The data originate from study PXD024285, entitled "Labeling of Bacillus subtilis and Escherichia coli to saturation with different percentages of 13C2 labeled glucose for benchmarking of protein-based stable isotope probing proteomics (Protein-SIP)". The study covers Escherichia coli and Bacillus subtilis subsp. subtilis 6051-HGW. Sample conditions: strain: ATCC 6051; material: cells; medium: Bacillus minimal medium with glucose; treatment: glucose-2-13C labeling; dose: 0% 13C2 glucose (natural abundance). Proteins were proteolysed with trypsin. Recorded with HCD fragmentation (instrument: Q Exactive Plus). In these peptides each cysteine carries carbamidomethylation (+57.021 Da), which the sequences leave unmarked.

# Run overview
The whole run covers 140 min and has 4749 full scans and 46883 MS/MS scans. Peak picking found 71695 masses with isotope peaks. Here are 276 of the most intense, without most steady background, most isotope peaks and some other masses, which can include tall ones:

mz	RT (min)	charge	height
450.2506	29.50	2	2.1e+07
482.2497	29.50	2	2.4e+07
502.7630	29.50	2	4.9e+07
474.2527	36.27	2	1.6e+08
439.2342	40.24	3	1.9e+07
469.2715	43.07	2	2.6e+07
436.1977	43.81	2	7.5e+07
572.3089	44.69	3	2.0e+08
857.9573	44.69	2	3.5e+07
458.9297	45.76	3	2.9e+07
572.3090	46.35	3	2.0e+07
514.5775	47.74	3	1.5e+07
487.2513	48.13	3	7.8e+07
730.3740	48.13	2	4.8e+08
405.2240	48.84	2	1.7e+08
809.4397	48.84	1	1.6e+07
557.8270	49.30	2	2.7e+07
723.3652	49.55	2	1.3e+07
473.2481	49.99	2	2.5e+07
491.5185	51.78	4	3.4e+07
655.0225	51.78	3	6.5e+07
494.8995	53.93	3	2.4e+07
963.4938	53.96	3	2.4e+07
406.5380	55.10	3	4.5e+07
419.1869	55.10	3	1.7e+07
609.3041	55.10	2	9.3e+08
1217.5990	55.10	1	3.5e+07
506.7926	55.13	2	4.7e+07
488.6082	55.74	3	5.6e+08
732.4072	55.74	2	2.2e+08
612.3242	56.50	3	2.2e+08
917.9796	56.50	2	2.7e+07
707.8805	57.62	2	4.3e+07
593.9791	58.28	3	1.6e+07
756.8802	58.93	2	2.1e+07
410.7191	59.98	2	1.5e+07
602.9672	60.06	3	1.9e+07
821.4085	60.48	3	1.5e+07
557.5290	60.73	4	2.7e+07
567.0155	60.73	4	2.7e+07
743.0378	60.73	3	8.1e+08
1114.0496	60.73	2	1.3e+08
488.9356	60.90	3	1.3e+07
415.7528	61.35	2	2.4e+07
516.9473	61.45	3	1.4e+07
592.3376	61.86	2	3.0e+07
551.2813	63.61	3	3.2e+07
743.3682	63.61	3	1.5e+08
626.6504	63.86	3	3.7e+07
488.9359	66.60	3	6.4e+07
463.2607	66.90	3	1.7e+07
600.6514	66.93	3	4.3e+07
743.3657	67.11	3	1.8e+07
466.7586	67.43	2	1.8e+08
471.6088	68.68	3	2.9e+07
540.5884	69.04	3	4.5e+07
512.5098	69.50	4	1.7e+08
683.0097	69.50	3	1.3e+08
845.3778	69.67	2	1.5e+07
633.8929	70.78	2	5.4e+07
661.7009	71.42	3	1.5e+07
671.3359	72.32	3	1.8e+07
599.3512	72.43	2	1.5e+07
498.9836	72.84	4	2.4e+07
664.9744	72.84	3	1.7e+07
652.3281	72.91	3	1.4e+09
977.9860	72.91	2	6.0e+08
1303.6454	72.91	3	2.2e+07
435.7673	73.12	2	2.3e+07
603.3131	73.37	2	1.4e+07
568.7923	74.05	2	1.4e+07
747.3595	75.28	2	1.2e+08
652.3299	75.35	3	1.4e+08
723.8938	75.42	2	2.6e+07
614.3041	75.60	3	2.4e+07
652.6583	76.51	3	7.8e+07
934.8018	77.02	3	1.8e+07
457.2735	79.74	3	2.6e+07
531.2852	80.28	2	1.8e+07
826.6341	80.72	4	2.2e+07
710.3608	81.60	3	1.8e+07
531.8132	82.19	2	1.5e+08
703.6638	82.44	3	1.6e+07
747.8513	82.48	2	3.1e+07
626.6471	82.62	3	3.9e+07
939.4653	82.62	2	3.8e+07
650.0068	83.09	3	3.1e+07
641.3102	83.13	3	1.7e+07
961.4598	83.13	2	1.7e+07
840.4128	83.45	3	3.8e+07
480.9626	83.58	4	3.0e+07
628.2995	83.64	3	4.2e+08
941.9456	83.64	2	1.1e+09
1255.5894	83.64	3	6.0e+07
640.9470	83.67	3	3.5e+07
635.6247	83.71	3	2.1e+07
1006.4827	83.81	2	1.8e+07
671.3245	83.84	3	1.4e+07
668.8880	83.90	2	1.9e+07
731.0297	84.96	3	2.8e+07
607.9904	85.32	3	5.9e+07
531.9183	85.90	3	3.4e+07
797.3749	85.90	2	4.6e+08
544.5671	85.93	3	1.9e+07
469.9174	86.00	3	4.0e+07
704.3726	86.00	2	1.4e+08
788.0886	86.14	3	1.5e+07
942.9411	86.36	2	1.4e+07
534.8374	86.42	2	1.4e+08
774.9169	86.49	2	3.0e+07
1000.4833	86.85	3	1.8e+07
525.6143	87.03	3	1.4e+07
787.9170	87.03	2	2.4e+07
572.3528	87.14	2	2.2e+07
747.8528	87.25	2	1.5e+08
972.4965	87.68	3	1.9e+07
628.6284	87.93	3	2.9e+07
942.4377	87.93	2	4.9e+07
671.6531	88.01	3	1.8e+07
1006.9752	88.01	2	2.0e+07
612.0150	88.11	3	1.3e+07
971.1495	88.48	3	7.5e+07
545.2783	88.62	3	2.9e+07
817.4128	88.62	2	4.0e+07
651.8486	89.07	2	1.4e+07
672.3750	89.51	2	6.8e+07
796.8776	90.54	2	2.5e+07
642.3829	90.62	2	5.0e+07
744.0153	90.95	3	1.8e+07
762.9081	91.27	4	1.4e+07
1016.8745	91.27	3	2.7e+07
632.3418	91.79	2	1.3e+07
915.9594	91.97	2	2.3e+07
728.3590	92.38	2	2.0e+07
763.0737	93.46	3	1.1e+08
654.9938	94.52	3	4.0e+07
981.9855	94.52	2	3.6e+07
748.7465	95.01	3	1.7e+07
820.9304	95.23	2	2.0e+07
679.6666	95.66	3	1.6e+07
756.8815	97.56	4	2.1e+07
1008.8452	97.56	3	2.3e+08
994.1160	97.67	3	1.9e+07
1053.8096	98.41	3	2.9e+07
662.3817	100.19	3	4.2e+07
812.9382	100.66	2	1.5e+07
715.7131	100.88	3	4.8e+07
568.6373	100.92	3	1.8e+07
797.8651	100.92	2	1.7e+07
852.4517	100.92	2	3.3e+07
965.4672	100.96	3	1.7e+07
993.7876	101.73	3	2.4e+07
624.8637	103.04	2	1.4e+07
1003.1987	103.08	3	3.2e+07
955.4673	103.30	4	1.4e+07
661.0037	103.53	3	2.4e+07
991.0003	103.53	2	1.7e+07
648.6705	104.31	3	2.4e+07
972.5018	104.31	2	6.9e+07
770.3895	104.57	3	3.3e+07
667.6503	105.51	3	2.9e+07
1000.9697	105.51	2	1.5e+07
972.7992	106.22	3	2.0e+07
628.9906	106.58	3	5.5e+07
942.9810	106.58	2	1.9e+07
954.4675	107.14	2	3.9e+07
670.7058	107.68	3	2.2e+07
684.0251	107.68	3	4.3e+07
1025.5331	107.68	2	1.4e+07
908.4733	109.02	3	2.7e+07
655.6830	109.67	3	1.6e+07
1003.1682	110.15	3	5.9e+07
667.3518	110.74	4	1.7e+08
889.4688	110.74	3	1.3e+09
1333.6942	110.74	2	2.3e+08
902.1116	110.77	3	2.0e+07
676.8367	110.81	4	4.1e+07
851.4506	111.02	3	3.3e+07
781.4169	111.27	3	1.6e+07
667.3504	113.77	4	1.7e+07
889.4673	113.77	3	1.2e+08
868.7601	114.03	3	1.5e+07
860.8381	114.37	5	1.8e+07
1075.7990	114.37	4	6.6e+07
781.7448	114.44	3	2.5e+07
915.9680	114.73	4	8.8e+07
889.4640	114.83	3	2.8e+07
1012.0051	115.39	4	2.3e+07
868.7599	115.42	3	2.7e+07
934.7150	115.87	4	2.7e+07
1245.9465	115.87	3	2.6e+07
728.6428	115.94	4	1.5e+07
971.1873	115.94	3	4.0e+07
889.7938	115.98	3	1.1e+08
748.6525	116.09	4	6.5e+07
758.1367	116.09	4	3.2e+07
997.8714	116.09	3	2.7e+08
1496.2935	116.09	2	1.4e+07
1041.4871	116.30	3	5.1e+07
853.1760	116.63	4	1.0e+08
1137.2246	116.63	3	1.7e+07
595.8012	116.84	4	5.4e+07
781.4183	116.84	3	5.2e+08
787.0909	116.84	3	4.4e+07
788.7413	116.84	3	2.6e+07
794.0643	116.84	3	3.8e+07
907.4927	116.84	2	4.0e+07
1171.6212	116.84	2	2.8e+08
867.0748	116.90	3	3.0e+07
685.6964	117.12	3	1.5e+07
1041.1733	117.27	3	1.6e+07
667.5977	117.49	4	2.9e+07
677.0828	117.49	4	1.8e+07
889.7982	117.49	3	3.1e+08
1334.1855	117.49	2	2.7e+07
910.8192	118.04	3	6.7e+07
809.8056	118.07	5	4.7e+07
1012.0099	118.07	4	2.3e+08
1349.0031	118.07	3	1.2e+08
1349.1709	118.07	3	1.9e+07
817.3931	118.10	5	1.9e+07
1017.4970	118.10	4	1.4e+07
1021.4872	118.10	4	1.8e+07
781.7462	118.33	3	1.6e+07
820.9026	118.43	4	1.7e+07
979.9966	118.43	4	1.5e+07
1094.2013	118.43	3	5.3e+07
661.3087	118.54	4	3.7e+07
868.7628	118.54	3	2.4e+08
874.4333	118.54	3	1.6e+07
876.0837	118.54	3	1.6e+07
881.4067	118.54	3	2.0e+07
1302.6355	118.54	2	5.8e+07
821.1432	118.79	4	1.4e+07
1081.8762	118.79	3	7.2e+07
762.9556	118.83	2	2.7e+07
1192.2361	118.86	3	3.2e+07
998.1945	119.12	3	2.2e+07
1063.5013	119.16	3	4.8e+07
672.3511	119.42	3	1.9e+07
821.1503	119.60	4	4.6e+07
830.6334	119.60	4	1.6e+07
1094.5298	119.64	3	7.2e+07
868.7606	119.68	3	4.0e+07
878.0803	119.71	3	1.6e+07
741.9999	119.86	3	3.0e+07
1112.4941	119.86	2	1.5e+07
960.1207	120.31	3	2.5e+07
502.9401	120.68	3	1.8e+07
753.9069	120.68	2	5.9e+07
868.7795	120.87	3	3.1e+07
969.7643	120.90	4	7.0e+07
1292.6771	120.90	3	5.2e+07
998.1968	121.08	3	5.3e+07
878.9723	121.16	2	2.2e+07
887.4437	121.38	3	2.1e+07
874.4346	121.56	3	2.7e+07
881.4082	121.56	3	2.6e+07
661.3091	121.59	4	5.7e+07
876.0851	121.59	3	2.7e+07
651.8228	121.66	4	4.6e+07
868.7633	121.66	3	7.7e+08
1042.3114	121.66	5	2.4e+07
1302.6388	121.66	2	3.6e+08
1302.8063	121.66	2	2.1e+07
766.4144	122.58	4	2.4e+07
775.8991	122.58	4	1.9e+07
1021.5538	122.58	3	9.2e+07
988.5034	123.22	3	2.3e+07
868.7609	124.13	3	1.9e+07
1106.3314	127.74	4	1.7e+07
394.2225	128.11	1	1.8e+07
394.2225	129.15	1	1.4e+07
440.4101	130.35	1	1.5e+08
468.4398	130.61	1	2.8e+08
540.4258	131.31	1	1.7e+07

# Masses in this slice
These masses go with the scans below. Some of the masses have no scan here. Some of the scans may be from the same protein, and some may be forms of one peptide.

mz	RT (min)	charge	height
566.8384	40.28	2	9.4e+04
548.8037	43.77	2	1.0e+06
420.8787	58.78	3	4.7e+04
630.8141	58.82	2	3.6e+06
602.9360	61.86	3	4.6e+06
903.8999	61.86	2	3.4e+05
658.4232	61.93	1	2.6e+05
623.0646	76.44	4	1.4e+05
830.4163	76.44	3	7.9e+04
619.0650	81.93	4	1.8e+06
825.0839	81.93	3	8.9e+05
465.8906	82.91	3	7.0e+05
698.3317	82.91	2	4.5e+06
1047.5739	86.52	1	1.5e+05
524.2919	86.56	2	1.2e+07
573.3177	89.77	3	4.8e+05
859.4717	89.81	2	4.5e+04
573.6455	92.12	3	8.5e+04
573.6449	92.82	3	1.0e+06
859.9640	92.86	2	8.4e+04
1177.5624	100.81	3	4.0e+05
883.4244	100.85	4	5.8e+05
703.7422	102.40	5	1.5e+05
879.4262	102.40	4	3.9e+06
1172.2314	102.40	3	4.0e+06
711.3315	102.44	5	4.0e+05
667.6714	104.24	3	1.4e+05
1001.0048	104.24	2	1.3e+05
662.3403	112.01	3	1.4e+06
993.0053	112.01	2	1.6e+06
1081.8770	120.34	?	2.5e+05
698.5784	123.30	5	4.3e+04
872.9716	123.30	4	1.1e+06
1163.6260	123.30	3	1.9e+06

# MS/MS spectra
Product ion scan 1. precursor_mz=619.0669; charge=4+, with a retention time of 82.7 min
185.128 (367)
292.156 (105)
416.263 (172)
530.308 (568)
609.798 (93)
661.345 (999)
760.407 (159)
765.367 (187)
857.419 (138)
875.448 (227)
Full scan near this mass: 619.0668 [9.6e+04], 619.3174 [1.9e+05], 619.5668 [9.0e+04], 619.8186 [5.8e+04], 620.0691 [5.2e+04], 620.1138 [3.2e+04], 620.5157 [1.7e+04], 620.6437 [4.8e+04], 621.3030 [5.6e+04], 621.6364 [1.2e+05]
Peak labels:
- y(3) +LQR, 416.263
- y(4) +N, 530.308
- y(5) +M, 661.345
- y(6) +V, 760.407
- y(7) +D, 875.448
- b(2) +LA, 185.128
- b(15) 2+, 857.419
Interpretation: LAASLEEHVKEYDIDVMNLQR, fairly high
Source protein: NADH dehydrogenase (ahpF, P42974)

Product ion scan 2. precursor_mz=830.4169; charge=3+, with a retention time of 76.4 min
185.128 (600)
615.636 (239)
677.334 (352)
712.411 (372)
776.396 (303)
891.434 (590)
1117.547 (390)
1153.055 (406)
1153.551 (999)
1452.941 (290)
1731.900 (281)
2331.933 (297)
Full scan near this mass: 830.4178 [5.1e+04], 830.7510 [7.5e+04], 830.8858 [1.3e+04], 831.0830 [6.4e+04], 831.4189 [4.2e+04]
Relative to scan 1, the neutral mass is about 15.99 Da heavier. Shared peaks include scan 1's b(2). Moved by the same mass: scan 1's y(5) to 677.334, y(6) to 776.396, y(7) to 891.434.
Peak labels:
- y(5), 677.334
- y(6) +V, 776.396
- y(7) +D, 891.434
- y(18) 2+, 1117.547
- y(19) 2+ +A, 1153.055
- b(2) +LA, 185.128
- y(6)-CH4SO, 712.411
- y(19) 2+ iso1, 1153.551
Interpretation: LAASLEEHVKEYDIDVM(ox)NLQR, fairly high
Source protein: NADH dehydrogenase (ahpF, P42974)

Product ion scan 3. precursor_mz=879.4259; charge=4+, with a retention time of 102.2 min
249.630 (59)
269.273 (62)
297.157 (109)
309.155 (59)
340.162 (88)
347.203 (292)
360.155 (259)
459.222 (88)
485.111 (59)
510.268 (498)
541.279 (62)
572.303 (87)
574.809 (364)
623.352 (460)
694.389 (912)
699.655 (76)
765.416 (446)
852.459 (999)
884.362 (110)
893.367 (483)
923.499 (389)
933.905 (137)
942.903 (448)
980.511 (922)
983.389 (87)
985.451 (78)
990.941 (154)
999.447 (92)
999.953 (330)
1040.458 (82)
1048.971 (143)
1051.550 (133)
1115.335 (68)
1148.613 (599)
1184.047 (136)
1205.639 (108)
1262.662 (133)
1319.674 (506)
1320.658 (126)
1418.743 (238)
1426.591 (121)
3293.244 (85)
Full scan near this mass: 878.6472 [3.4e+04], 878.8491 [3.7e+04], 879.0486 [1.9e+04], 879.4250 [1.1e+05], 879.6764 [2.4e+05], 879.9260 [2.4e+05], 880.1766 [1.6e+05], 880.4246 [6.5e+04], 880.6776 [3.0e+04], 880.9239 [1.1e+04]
Peak labels:
- y(3) +TAR, 347.203
- y(4) +Y, 510.268
- y(5) +I, 623.352
- y(6) +A, 694.389
- y(7) +A, 765.416
- y(8) +S, 852.459
- y(9) +A, 923.499
- y(10) +G, 980.511
- y(11) +A, 1051.550
- y(12) +P, 1148.613
- y(12) 2+, 574.809
- y(13) +G, 1205.639
- y(14) +G, 1262.662
- y(15) +G, 1319.674
- y(16) +V, 1418.743
- b(10), 983.389
- b(14), 1426.591
- b(17) 2+ +PFD, 893.367
- b(18) 2+ +V, 942.903
- b(19) 2+ +L, 999.447
- b(20) 2+ +V, 1048.971
- b(24) 2+, 1184.047
- b(17)-H2O 2+, 884.362
- b(18)-H2O 2+, 933.905
- b(19)-NH3 2+, 990.941
- b(20)-NH3 2+, 1040.458
- int(PAGA), 297.157
- int(PFD), 360.155
- int(PFDV), 459.222
Interpretation: MGSGTDASEFADKEPFDVLVVGGGPAGASAAIYTAR, high
Source protein: NADH dehydrogenase (ahpF, P42974)

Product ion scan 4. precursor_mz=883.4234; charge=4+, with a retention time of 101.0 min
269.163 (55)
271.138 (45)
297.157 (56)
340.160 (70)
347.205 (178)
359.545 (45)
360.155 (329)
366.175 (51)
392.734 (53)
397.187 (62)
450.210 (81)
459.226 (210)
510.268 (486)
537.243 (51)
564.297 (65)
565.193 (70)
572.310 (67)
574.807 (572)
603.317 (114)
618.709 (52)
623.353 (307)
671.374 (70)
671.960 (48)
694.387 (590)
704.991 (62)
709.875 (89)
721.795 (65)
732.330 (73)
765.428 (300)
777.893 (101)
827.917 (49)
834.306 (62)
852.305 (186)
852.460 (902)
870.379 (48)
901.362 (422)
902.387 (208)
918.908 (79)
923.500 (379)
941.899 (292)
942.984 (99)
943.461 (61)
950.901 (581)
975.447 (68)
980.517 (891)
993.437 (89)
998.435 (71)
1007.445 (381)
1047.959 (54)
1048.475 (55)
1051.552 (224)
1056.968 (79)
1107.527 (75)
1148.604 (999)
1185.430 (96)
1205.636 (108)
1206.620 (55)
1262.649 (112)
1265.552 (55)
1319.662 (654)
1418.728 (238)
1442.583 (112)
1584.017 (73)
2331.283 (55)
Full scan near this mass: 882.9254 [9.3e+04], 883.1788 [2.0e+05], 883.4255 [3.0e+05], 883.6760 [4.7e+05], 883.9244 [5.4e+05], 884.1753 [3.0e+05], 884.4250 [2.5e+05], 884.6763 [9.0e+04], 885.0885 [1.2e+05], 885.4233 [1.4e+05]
Compared with scan 3, the neutral mass is about 15.99 Da heavier. Recurring here: scan 3's y(10), y(11), y(12), y(12) 2+, y(13), y(14), y(15) and y(16). Shifted by that mass, divided by the ion's charge: that scan's b(14) to 1442.583, b(17) 2+ to 901.362, b(18) 2+ to 950.901, b(19) 2+ to 1007.445, b(20) 2+ to 1056.968.
Peak labels:
- y(3) +TAR, 347.205
- y(4) +Y, 510.268
- y(5) +I, 623.353
- y(6) +A, 694.387
- y(7) +A, 765.428
- y(8) +S, 852.460
- y(9) +A, 923.500
- y(10) +G, 980.517
- y(11) +A, 1051.552
- y(12) +P, 1148.604
- y(12) 2+, 574.807
- y(13) +G, 1205.636
- y(13) 2+, 603.317
- y(14) +G, 1262.649
- y(15) +G, 1319.662
- y(16) +V, 1418.728
- y(16) 2+, 709.875
- b(6), 565.193
- b(9) +ASE, 852.305
- b(12) +FAD, 1185.430
- b(14) +KE, 1442.583
- b(14) 2+, 721.795
- b(17) 2+ +PFD, 901.362
- b(18) 2+ +V, 950.901
- b(19) 2+ +L, 1007.445
- b(20) 2+ +V, 1056.968
- b(9)-H2O, 834.306
- b(18)-H2O 2+, 941.899
- b(19)-H2O 2+, 998.435
- b(20)-H2O 2+, 1047.959
- b(20)-NH3 2+, 1048.475
- int(VGGG), 271.138
- int(PAGA), 297.157
- int(PFD), 360.155
- int(PFDV), 459.226
- int(PFDVL), 572.310
- int(PFDVLV), 671.374
Interpretation: M(ox)GSGTDASEFADKEPFDVLVVGGGPAGASAAIYTAR, high
Source protein: NADH dehydrogenase (ahpF, P42974)

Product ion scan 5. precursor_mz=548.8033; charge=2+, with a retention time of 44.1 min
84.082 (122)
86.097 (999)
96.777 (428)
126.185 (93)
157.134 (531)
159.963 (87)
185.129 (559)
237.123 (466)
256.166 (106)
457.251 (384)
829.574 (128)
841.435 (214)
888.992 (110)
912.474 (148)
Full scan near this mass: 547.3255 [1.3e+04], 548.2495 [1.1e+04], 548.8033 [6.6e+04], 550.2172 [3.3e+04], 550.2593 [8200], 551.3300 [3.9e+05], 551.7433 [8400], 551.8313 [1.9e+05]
Peak labels:
- y(7), 841.435
- y(8) +A, 912.474
- b(2) +LA, 185.129
- b(3) +A, 256.166
- a(2), 157.134
- imm(K-NH3), 84.082
- imm(L/I), 86.097
Interpretation: LAASLEEHVK, low
Source protein: NADH dehydrogenase (ahpF, P42974), if the peptide is right

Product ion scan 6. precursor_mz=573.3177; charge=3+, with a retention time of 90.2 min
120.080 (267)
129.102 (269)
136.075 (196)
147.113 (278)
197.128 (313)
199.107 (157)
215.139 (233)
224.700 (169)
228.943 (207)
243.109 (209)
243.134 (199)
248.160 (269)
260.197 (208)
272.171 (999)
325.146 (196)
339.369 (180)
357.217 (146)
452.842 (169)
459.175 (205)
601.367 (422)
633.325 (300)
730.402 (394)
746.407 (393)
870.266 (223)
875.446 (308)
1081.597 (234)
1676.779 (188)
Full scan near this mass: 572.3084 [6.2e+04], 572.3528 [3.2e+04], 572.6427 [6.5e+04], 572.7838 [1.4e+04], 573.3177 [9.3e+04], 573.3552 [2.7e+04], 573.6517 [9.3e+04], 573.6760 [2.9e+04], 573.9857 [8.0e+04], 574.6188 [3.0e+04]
Peak labels:
- y(1) +K, 147.113
- y(2) +L, 260.197
- y(6), 601.367
- b(3) +KDL, 357.217
- b(5) +FE, 633.325
- b(6) +L, 746.407
- b(7) +E, 875.446
- y(1)-H2O, 129.102
- int(NGA), 243.109
- imm(F), 120.080
Interpretation: KDLFELELENGAVLK, high
Source protein: NADH dehydrogenase (ahpF, P42974)

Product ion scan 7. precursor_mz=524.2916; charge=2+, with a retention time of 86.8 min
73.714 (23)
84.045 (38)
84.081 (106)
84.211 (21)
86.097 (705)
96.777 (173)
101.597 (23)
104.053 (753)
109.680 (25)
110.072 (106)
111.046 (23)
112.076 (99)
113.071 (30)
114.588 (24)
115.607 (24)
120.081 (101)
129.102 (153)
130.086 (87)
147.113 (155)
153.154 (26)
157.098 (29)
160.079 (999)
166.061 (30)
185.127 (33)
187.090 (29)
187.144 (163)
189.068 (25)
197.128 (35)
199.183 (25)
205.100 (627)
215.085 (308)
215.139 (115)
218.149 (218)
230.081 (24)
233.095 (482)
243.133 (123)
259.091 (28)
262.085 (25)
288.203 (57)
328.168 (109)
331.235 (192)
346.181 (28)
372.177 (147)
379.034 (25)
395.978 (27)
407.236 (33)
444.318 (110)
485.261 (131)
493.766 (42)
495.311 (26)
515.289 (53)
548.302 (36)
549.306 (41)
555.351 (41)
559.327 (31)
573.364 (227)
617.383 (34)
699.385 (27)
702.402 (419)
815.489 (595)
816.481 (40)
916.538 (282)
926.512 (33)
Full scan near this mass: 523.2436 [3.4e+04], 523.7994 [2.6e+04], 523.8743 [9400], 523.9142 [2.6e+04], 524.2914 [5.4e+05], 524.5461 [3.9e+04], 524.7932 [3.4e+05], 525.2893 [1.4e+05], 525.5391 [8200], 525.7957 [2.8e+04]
Peak labels:
- y(1) +K, 147.113
- y(2) +A, 218.149
- y(3) +L, 331.235
- y(4) +I, 444.318
- y(5) +E, 573.364
- y(6) +E, 702.402
- y(7) +L, 815.489
- y(8) +T, 916.538
- b(2) +MT, 233.095
- b(3) +L, 346.181
- y(1)-H2O, 129.102
- y(1)-NH3, 130.086
- y(5)-H2O, 555.351
- b(2)-H2O, 215.085
- b(3)-H2O, 328.168
- a(2), 205.100
- precursor-H2O 2+, 515.289
- int(LA), 185.127
- int(TL-CO), 187.144
- int(TL-H2O), 197.128
- int(TL), 215.139
- int(LE), 243.133
- int(EE), 259.091
- int(LEE), 372.177
- int(LEEI), 485.261
- imm(E-H2O), 84.045
- imm(K-NH3), 84.081
- imm(L/I), 86.097
- imm(M), 104.053
Interpretation: MTLEEILAK, high
Source protein: NADH dehydrogenase (ahpF, P42974)

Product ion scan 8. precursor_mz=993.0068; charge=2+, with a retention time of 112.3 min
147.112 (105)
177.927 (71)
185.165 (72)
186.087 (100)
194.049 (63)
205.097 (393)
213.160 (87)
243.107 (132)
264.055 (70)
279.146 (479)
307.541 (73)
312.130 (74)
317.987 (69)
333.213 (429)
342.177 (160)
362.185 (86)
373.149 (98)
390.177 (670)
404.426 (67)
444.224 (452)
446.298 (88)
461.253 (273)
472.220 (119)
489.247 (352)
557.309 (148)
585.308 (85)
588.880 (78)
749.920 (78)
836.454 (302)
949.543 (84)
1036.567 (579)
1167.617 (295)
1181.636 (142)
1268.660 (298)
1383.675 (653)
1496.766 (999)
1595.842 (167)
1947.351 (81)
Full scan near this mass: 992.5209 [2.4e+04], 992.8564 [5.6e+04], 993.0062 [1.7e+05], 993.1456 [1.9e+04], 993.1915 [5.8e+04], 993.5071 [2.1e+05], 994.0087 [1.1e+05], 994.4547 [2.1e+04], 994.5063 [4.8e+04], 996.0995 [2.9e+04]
Peak labels:
- y(1) +K, 147.112
- y(3) +SV, 333.213
- y(4) +I, 446.298
- y(7) +ENF, 836.454
- y(8) +I, 949.543
- y(9) +S, 1036.567
- y(10) +M, 1167.617
- y(11) +T, 1268.660
- y(12) +D, 1383.675
- y(13) +L, 1496.766
- y(14) +V, 1595.842
- b(2) +FG, 205.097
- b(4) +GQ, 390.177
- b(5) +V, 489.247
- b(4)-NH3, 373.149
- b(5)-NH3, 472.220
- b(6)-NH3, 585.308
- a(4), 362.185
- a(5), 461.253
- int(VL-CO), 185.165
- int(GQ), 186.087
- int(VL), 213.160
- int(GGQ), 243.107
- int(GGQV), 342.177
Interpretation: FGGQVLDTMSIENFISVK, high
Source protein: NADH dehydrogenase (ahpF, P42974)

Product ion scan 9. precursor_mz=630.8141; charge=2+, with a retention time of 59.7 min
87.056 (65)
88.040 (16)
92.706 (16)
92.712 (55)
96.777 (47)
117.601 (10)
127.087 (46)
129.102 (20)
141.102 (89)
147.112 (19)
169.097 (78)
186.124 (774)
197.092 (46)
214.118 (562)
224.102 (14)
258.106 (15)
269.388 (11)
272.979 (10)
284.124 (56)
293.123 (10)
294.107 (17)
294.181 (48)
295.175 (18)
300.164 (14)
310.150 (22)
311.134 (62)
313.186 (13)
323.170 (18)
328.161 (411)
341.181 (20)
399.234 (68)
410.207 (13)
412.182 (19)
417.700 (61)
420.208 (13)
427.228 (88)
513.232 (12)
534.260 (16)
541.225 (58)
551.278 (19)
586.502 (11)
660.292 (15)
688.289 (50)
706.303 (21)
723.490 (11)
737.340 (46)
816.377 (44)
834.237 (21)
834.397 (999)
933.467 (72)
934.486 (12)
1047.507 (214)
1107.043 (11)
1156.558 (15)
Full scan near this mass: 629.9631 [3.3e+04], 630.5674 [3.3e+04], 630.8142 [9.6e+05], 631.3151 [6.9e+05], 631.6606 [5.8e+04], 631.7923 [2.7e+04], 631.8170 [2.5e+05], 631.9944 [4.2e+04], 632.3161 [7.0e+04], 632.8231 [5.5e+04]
Peak labels:
- y(1) +K, 147.112
- y(2) +F, 294.181
- y(4) +QE, 551.278
- y(6) +GE, 737.340
- y(7) +P, 834.397
- y(7) 2+, 417.700
- y(8) +V, 933.467
- y(9) +N, 1047.507
- b(2) +NV, 214.118
- b(3) +N, 328.161
- b(4) +V, 427.228
- y(1)-H2O, 129.102
- y(4)-NH3, 534.260
- b(2)-NH3, 197.092
- b(3)-H2O, 310.150
- b(3)-NH3, 311.134
- b(4)-NH3, 410.207
- a(1), 87.056
- a(2), 186.124
- a(3), 300.164
- a(4), 399.234
- int(EQ), 258.106
- int(PGE), 284.124
- int(VNV), 313.186
- int(PGEQ), 412.182
- int(PGEQE), 541.225
- int(PGEQEF), 688.289
Interpretation: NVNVPGEQEFK, high
Source protein: NADH dehydrogenase (ahpF, P42974)

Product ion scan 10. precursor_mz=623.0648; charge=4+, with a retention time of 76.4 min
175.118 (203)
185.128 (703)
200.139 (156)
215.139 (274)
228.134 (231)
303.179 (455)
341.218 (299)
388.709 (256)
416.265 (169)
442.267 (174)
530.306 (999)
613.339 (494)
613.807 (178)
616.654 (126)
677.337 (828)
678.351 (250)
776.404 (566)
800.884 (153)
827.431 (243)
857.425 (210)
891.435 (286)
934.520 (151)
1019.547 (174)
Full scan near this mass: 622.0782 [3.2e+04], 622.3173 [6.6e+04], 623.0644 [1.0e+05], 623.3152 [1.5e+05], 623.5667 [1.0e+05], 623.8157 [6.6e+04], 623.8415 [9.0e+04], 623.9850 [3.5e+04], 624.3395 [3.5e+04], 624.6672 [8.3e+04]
Same neutral mass as scan 2, in a different charge state and at about the same time. Recurring here: scan 2's b(2), y(5), y(6) and y(7).
Peak labels:
- y(1) +R, 175.118
- y(2) +Q, 303.179
- y(3) +L, 416.265
- y(4) +N, 530.306
- y(5) +M(ox), 677.337
- y(6) +V, 776.404
- y(6) 2+, 388.709
- y(7) +D, 891.435
- b(2) +LA, 185.128
- b(15) 2+, 857.425
- y(5)-CH4SO, 613.339
- int(NL-CO), 200.139
- int(NL), 228.134
Interpretation: LAASLEEHVKEYDIDVM(ox)NLQR, fairly high
Source protein: NADH dehydrogenase (ahpF, P42974)

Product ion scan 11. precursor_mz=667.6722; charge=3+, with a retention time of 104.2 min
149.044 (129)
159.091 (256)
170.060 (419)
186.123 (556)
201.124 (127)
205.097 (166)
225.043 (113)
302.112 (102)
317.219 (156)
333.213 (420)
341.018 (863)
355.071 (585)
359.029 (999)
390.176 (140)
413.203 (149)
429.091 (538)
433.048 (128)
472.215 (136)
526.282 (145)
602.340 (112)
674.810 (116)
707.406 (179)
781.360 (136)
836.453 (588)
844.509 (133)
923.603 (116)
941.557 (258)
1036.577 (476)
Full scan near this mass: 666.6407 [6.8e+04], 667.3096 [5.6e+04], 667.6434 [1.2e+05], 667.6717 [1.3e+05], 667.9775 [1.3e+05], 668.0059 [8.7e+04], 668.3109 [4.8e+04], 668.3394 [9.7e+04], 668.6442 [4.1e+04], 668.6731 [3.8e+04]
Against scan 8, the neutral mass is about 16.00 Da heavier. Recurring here: scan 8's b(2), b(4), y(3), y(7) and y(9).
Peak labels:
- y(3) +SVK, 333.213
- y(6) +NFI, 707.406
- y(7) +E, 836.453
- y(9) +SI, 1036.577
- b(2) +FG, 205.097
- b(4) +GQ, 390.176
- b(5)-NH3, 472.215
Interpretation: FGGQVLDTM(ox)SIENFISVK, fairly high
Source protein: NADH dehydrogenase (ahpF, P42974)

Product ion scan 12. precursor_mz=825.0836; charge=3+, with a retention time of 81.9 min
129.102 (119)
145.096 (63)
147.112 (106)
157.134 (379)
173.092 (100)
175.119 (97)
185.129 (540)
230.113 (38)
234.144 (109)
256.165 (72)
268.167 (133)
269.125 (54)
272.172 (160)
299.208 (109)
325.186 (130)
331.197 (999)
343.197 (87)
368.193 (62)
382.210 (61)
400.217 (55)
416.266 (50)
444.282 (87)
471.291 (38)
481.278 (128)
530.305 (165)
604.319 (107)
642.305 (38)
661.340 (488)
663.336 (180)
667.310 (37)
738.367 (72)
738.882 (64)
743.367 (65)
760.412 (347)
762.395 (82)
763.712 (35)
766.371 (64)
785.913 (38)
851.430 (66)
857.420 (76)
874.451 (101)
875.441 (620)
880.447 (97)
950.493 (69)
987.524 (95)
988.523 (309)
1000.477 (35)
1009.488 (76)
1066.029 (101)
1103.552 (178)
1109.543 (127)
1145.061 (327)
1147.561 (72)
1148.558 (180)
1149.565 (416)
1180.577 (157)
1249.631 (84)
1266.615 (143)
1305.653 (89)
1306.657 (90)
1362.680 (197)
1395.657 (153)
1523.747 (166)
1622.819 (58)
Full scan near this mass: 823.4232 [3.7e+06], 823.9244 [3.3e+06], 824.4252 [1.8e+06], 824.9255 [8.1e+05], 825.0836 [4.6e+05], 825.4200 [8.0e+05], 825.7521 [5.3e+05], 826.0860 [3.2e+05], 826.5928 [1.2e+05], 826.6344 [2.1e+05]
The same neutral mass as scan 1, in a different charge state. Shared peaks include scan 1's b(2), b(15) 2+, y(3), y(4), y(5), y(6) and y(7).
Peak labels:
- y(1) +R, 175.119
- y(3) +LQ, 416.266
- y(4) +N, 530.305
- y(5) +M, 661.340
- y(6) +V, 760.412
- y(7) +D, 875.441
- y(8) +I, 988.523
- y(9) +D, 1103.552
- y(10) +Y, 1266.615
- y(11) +E, 1395.657
- y(12) +K, 1523.747
- y(13) +V, 1622.819
- y(14) 2+ +H, 880.447
- y(16) 2+ +EE, 1009.488
- y(17) 2+ +L, 1066.029
- y(18) 2+ +S, 1109.543
- y(19) 2+ +A, 1145.061
- y(19) 3+, 763.712
- y(20) 2+ +A, 1180.577
- b(2) +LA, 185.129
- b(3) +A, 256.165
- b(4) +S, 343.197
- b(8), 851.430
- b(9) +V, 950.493
- b(11) 2+ +KE, 604.319
- b(13) 2+ +YD, 743.367
- b(15) 2+ +ID, 857.420
- y(16)-H2O 2+, 1000.477
- b(4)-H2O, 325.186
- a(2), 157.134
- int(AAS), 230.113
Interpretation: LAASLEEHVKEYDIDVMNLQR, high
Source protein: NADH dehydrogenase (ahpF, P42974)

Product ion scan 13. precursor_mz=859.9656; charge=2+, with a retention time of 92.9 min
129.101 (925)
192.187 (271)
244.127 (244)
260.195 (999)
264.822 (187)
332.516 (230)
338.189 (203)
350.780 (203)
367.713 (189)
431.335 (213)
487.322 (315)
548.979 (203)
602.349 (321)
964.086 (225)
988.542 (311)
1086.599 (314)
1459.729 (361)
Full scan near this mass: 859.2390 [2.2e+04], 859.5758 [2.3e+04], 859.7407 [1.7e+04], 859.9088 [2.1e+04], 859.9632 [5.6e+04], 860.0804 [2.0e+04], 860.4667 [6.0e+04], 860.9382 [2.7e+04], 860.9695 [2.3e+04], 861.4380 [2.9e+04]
Peak labels:
- y(2) +LK, 260.195
- y(5) +GAV, 487.322
- y(6) +N(deam), 602.349
- y(10), 1086.599
- b(2) +KD, 244.127
- b(8), 988.542
- b(13), 1459.729
- y(1)-H2O, 129.101
Interpretation: KDLFELELEN(deam)GAVLK, fairly high
Source protein: NADH dehydrogenase (ahpF, P42974)

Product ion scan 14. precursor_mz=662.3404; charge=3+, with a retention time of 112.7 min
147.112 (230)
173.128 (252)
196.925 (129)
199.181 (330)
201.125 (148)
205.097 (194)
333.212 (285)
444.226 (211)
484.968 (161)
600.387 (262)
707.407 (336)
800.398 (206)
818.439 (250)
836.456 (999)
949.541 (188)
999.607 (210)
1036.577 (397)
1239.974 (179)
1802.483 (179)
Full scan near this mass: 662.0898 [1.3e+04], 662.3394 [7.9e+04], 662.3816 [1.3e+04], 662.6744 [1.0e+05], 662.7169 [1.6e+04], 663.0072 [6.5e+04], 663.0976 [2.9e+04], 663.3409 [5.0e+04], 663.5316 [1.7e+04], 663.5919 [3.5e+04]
The same neutral mass as scan 8, in a different charge state and at about the same time. Shared peaks include scan 8's b(2), y(1), y(3), y(7), y(8) and y(9).
Peak labels:
- y(1) +K, 147.112
- y(3) +SV, 333.212
- y(6) +NFI, 707.407
- y(7) +E, 836.456
- y(8) +I, 949.541
- y(9) +S, 1036.577
- b(2) +FG, 205.097
- y(7)-H2O, 818.439
- b(8)-H2O, 800.398
- int(SI-CO), 173.128
- int(SI), 201.125
Interpretation: FGGQVLDTMSIENFISVK, fairly high
Source protein: NADH dehydrogenase (ahpF, P42974)

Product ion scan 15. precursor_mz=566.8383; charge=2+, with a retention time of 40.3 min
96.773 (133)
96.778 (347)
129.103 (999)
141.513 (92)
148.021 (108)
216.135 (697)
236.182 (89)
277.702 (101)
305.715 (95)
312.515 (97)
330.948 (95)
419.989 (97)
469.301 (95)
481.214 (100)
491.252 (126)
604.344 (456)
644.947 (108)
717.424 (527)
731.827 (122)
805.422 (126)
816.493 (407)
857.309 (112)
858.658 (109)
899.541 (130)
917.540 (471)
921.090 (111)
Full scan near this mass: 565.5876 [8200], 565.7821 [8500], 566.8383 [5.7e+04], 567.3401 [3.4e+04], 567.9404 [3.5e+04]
Peak labels:
- y(5), 491.252
- y(6) +L, 604.344
- y(7) +I, 717.424
- y(8) +V, 816.493
- y(9) +T, 917.540
- b(2) +SK, 216.135
- y(9)-H2O, 899.541
Interpretation: SKTVILSTGAR, high
Source protein: NADH dehydrogenase (ahpF, P42974)

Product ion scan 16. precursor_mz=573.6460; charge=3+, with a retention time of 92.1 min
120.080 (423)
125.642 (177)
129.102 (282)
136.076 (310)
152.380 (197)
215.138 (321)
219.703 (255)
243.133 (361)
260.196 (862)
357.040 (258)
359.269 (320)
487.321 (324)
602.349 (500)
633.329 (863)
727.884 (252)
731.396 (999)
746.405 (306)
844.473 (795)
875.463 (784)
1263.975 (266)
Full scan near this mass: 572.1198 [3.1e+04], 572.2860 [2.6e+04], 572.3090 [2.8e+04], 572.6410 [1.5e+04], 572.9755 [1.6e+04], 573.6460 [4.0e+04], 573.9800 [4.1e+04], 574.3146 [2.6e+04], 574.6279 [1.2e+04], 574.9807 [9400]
Same neutral mass as scan 13, at another charge. The peaks in common include scan 13's y(2), y(5) and y(6).
Peak labels:
- y(2) +LK, 260.196
- y(3) +V, 359.269
- y(5) +GA, 487.321
- y(6) +N(deam), 602.349
- y(7) +E, 731.396
- y(8) +L, 844.473
- b(5), 633.329
- b(6) +L, 746.405
- b(7) +E, 875.463
- y(1)-H2O, 129.102
- int(EL-CO), 215.138
- int(EL), 243.133
- imm(F), 120.080
Interpretation: KDLFELELEN(deam)GAVLK, high
Source protein: NADH dehydrogenase (ahpF, P42974)

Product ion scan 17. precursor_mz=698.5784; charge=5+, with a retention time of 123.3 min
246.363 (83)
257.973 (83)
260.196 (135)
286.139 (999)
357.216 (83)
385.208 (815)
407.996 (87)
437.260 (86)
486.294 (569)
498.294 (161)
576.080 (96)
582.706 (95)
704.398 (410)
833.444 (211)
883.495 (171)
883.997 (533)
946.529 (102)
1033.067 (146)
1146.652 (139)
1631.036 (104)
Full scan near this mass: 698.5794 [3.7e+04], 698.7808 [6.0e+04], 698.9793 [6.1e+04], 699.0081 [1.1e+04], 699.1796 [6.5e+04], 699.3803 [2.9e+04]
Peak labels:
- y(2) +LK, 260.196
- y(4) +PE, 486.294
- y(6) +FA, 704.398
- y(7) +E, 833.444
- y(8) +L, 946.529
- y(10) +TV, 1146.652
- y(16) 2+, 883.495
- y(19) 2+ +DLA, 1033.067
- b(3) +DVA, 286.139
- b(4) +V, 385.208
- b(5) +I, 498.294
- a(4), 357.216
Interpretation: DVAVIGGGNSGIEAAIDLAGIVNHVTVLEFAPELK, fairly high
Source protein: NADH dehydrogenase (ahpF, P42974)

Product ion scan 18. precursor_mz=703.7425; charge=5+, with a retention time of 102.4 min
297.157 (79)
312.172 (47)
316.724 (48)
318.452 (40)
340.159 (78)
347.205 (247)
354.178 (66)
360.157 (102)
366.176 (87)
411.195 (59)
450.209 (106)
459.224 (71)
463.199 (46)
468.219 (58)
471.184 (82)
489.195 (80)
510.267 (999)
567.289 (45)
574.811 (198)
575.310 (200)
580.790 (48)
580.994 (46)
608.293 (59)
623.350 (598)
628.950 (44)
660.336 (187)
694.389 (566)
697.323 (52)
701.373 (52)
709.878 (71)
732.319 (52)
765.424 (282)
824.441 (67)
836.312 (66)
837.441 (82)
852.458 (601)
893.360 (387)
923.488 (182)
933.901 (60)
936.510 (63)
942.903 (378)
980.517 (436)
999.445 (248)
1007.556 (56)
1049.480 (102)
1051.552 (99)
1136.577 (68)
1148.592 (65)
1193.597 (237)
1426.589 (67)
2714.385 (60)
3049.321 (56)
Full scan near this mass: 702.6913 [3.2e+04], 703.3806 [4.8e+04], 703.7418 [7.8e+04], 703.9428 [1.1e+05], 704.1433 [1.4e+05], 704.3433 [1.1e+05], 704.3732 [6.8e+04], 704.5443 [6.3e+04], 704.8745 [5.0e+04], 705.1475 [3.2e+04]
Same neutral mass as scan 3, at another charge and at about the same time. The peaks in common include scan 3's y(6), y(7), y(8), y(9), y(10), y(11), y(12) and y(12) 2+.
Peak labels:
- y(3) +TAR, 347.205
- y(4) +Y, 510.267
- y(5) +I, 623.350
- y(6) +A, 694.389
- y(7) +A, 765.424
- y(8) +S, 852.458
- y(9) +A, 923.488
- y(10) +G, 980.517
- y(11) +A, 1051.552
- y(12) +P, 1148.592
- y(12) 2+, 574.811
- y(15) 2+ +GGG, 660.336
- y(16) 2+ +V, 709.878
- b(9), 836.312
- b(14), 1426.589
- b(17) 2+ +PFD, 893.360
- b(18) 2+ +V, 942.903
- b(19) 2+ +L, 999.445
- b(18)-H2O 2+, 933.901
- int(PAGA), 297.157
- int(PFD), 360.157
- int(PFDV), 459.224
- int(EPFD), 489.195
- y(12) 2+ iso1, 575.310
Interpretation: MGSGTDASEFADKEPFDVLVVGGGPAGASAAIYTAR, fairly high
Source protein: NADH dehydrogenase (ahpF, P42974)

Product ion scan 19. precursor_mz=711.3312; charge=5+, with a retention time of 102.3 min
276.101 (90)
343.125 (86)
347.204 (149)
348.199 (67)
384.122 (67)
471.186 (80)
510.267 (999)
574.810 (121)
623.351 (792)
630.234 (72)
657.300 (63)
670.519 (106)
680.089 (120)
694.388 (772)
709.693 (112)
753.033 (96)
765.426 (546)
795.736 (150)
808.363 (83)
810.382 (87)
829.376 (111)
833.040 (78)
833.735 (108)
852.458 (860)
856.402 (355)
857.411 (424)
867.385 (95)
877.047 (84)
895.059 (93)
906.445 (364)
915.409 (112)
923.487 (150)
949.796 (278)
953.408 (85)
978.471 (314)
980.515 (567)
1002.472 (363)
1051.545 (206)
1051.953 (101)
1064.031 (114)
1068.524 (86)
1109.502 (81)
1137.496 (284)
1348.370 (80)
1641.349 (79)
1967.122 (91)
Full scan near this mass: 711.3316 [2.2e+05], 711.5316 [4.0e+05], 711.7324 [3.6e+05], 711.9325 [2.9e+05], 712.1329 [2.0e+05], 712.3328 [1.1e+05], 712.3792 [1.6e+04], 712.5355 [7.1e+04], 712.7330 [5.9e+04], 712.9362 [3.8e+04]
Peak labels:
- y(3) +TAR, 347.204
- y(4) +Y, 510.267
- y(5) +I, 623.351
- y(6) +A, 694.388
- y(7) +A, 765.426
- y(8) +S, 852.458
- y(9) +A, 923.487
- y(10) +G, 980.515
- y(11) +A, 1051.545
- y(12) 2+ +P, 574.810
- y(22) 2+, 1064.031
- y(27) 3+, 906.445
- y(29) 3+ +SE, 978.471
- b(3) +MGS, 276.101
Interpretation: MGSGTDASEFADKEPFDVLVVGGGPAGASAAIYTAR and a calcium ion in place of two protons (+37.947 Da), position not fixed by the fragments, low
Source protein: NADH dehydrogenase (ahpF, P42974), if the peptide is right

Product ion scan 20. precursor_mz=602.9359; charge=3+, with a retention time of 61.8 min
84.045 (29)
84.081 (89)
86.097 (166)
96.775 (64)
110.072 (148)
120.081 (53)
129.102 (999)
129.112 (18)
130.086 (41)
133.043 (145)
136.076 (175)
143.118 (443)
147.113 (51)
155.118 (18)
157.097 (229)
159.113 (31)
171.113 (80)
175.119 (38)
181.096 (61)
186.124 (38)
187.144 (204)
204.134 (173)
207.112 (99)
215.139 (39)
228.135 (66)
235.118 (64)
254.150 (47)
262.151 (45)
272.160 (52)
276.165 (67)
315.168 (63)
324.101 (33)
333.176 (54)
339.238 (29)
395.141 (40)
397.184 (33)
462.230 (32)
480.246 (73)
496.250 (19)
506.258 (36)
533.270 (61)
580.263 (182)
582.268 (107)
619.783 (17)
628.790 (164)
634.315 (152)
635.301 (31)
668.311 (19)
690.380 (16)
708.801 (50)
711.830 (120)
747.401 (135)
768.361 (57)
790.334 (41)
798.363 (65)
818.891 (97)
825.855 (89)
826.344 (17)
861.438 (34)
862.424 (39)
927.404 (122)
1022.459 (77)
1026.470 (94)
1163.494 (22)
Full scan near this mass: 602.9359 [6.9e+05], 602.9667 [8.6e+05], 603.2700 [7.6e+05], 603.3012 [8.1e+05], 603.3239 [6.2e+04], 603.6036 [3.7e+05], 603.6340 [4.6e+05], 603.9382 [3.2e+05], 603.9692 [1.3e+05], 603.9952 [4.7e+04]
Peak labels:
- y(1) +K, 147.113
- y(2) +G, 204.134
- y(3) +E, 333.176
- y(4) +F, 480.246
- y(6) +PL, 690.380
- y(7) +G, 747.401
- y(8) +D, 862.424
- y(9) +C, 1022.459
- y(10) 2+ +H, 580.263
- y(11) 2+ +P, 628.790
- y(12) 2+ +C, 708.801
- y(13) 2+ +Y, 790.334
- y(14) 2+ +A, 825.855
- b(2) +GV, 157.097
- b(3) +A, 228.135
- y(1)-NH3, 130.086
- y(2)-H2O, 186.124
- y(3)-H2O, 315.168
- y(4)-H2O, 462.230
- y(11)-H2O 2+, 619.783
- a(2), 129.102
- int(PH), 235.118
- int(YC), 324.101
- int(AYC), 395.141
- imm(E-H2O), 84.045
- imm(K-NH3), 84.081
- imm(L/I), 86.097
- imm(H), 110.072
- imm(F), 120.081
- imm(C(cam)), 133.043
- imm(Y), 136.076
Interpretation: GVAYCPHCDGPLFEGK, high
Source protein: NADH dehydrogenase (ahpF, P42974)
Probable second peptide in the scan: GITISTAHVEYETETR, 3+, precursor 602.97. Ions: b(2) 171.113, y(1) 175.119, b(3) 272.160, y(2) 276.165, y(4) 506.258, y(5) 635.301, y(6) 798.363, y(7) 927.404, y(8) 1026.470

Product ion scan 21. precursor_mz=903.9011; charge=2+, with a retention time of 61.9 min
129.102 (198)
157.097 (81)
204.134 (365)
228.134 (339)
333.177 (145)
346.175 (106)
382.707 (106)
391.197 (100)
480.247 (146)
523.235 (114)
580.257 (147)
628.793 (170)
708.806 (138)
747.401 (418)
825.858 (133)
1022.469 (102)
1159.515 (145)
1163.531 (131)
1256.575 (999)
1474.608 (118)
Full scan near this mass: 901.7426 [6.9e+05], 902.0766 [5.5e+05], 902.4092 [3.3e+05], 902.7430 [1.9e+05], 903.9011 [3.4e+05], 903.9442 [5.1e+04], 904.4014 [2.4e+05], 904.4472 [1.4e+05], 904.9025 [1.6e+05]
The same neutral mass as scan 20, in a different charge state and at about the same time. Recurring here: scan 20's y(3), y(4), y(7), y(9), y(10) 2+, y(11) 2+, y(12) 2+ and y(14) 2+.
Peak labels:
- y(2) +GK, 204.134
- y(3) +E, 333.177
- y(4) +F, 480.247
- y(7) +GPL, 747.401
- y(9) +CD, 1022.469
- y(10) +H, 1159.515
- y(10) 2+, 580.257
- y(11) +P, 1256.575
- y(11) 2+, 628.793
- y(12) 2+ +C, 708.806
- y(14) 2+ +AY, 825.858
- b(2) +GV, 157.097
- b(3) +A, 228.134
- b(4) +Y, 391.197
- b(13), 1474.608
- a(2), 129.102
Interpretation: GVAYCPHCDGPLFEGK, high
Source protein: NADH dehydrogenase (ahpF, P42974)

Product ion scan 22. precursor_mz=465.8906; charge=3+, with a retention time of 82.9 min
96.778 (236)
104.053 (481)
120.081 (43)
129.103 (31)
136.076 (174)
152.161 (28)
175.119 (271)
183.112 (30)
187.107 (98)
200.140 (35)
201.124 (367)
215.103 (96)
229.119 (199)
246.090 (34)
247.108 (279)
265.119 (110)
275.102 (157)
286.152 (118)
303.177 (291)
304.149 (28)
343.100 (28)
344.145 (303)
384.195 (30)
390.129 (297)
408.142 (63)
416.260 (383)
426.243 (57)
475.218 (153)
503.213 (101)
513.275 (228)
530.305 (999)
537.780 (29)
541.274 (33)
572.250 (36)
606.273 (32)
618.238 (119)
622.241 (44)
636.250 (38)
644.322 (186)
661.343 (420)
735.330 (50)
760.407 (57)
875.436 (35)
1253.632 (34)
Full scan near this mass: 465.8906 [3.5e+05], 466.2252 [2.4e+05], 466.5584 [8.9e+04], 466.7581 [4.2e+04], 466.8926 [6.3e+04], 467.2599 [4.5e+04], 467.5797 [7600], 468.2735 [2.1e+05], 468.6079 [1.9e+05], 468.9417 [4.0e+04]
Against scan 12, the neutral mass is about 1077.58 Da lighter. Shared peaks include scan 12's y(1), y(3), y(4), y(5), y(6) and y(7).
Peak labels:
- y(1) +R, 175.119
- y(2) +Q, 303.177
- y(3) +L, 416.260
- y(4) +N, 530.305
- y(5) +M, 661.343
- y(6) +V, 760.407
- y(7) +D, 875.436
- b(3) +EYD, 408.142
- b(5) +ID, 636.250
- y(2)-NH3, 286.152
- y(4)-NH3, 513.275
- y(5)-NH3, 644.322
- b(2)-H2O, 275.102
- b(3)-H2O, 390.129
- b(4)-H2O, 503.213
- b(5)-H2O, 618.238
- a(2), 265.119
- int(DV-CO), 187.107
- int(DI-CO), 201.124
- int(DV), 215.103
- int(DI), 229.119
- int(MN), 246.090
- int(DID), 344.145
- imm(M), 104.053
- imm(Y), 136.076
Interpretation: EYDIDVMNLQR, high
Source protein: NADH dehydrogenase (ahpF, P42974)

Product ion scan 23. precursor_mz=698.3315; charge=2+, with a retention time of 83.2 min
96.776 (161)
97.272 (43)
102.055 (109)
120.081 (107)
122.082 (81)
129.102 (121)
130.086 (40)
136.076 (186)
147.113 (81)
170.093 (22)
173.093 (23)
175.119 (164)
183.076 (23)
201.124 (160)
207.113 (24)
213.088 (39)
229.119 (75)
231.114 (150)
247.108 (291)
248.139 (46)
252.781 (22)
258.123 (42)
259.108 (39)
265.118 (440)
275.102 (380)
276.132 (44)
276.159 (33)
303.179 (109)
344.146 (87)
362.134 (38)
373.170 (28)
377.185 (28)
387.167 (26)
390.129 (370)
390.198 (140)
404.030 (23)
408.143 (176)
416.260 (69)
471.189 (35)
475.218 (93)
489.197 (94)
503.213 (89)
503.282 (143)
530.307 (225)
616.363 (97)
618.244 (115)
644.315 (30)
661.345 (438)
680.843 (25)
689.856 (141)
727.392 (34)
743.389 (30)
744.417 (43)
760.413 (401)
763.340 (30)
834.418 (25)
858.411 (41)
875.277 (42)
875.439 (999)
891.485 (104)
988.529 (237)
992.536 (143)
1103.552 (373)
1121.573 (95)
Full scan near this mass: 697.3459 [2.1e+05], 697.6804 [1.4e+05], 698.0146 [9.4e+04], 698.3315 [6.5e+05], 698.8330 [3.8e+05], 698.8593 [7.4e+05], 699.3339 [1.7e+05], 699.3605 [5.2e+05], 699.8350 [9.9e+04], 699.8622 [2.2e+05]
The same neutral mass as scan 22, at another charge and at about the same time. Shared peaks include that scan's b(3), y(1), y(2), y(3), y(4), y(5), y(6) and y(7).
Peak labels:
- y(1) +R, 175.119
- y(2) +Q, 303.179
- y(3) +L, 416.260
- y(4) +N, 530.307
- y(5) +M, 661.345
- y(6) +V, 760.413
- y(7) +D, 875.439
- y(8) +I, 988.529
- y(9) +D, 1103.552
- b(3) +EYD, 408.143
- y(5)-NH3, 644.315
- y(6)-NH3, 743.389
- y(7)-NH3, 858.411
- b(2)-H2O, 275.102
- b(3)-H2O, 390.129
- b(4)-H2O, 503.213
- b(5)-H2O, 618.244
- a(1), 102.055
- a(2), 265.118
- int(DI-CO), 201.124
- int(DI), 229.119
- int(DID), 344.146
- imm(Y), 136.076
Interpretation: EYDIDVMNLQR, high
Source protein: NADH dehydrogenase (ahpF, P42974)
Probable second peptide in the scan: QFETFQILNEK, 2+, precursor 698.86. Ions: y(1) 147.113, y(3) 390.198, y(4) 503.282, y(5) 616.363, y(8) 992.536

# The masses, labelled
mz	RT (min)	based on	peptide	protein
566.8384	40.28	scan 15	SKTVILSTGAR	ahpF
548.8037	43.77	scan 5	LAASLEEHVK (uncertain)	ahpF, if the peptide is right
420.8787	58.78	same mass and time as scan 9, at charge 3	NVNVPGEQEFK	ahpF
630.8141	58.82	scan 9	NVNVPGEQEFK	ahpF
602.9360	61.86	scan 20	GVAYCPHCDGPLFEGK	ahpF
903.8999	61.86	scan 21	GVAYCPHCDGPLFEGK	ahpF
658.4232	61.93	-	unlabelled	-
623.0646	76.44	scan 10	LAASLEEHVKEYDIDVM(ox)NLQR	ahpF
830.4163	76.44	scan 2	LAASLEEHVKEYDIDVM(ox)NLQR	ahpF
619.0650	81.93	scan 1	LAASLEEHVKEYDIDVMNLQR	ahpF
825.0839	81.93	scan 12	LAASLEEHVKEYDIDVMNLQR	ahpF
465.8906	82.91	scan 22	EYDIDVMNLQR	ahpF
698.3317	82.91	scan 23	EYDIDVMNLQR	ahpF
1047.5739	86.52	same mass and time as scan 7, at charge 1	MTLEEILAK	ahpF
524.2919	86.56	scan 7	MTLEEILAK	ahpF
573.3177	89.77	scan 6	KDLFELELENGAVLK	ahpF
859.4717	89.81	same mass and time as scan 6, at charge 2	KDLFELELENGAVLK	ahpF
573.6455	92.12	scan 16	KDLFELELEN(deam)GAVLK	ahpF
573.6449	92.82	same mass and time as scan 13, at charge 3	KDLFELELEN(deam)GAVLK	ahpF
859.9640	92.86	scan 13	KDLFELELEN(deam)GAVLK	ahpF
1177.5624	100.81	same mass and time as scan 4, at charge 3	M(ox)GSGTDASEFADKEPFDVLVVGGGPAGASAAIYTAR	ahpF
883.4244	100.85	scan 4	M(ox)GSGTDASEFADKEPFDVLVVGGGPAGASAAIYTAR	ahpF
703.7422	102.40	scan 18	MGSGTDASEFADKEPFDVLVVGGGPAGASAAIYTAR	ahpF
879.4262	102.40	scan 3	MGSGTDASEFADKEPFDVLVVGGGPAGASAAIYTAR	ahpF
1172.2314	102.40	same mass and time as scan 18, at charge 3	MGSGTDASEFADKEPFDVLVVGGGPAGASAAIYTAR	ahpF
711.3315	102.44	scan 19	MGSGTDASEFADKEPFDVLVVGGGPAGASAAIYTAR + a calcium ion in place of two protons (+37.947 Da) (site open) (only a guess)	ahpF, if the peptide is right
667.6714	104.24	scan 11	FGGQVLDTM(ox)SIENFISVK	ahpF
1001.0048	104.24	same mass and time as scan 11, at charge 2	FGGQVLDTM(ox)SIENFISVK	ahpF
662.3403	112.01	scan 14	FGGQVLDTMSIENFISVK	ahpF
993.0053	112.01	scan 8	FGGQVLDTMSIENFISVK	ahpF
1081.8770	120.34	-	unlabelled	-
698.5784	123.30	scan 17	DVAVIGGGNSGIEAAIDLAGIVNHVTVLEFAPELK	ahpF
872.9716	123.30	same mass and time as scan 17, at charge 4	DVAVIGGGNSGIEAAIDLAGIVNHVTVLEFAPELK	ahpF
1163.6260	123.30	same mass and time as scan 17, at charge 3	DVAVIGGGNSGIEAAIDLAGIVNHVTVLEFAPELK	ahpF

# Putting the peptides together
- Scans 1, 2, 3, 4, 6, 7, 8, 9, 10, 11, 12, 13, 14, 15, 16, 17, 18, 20, 21, 22 and 23: 10 peptides of NADH dehydrogenase (ahpF, P42974). These scans cover residues 185-229, 241-258, 265-285, 292-317, 320-330 and 333-383 of its 509 residues. Scans 5 and 19 may belong here too.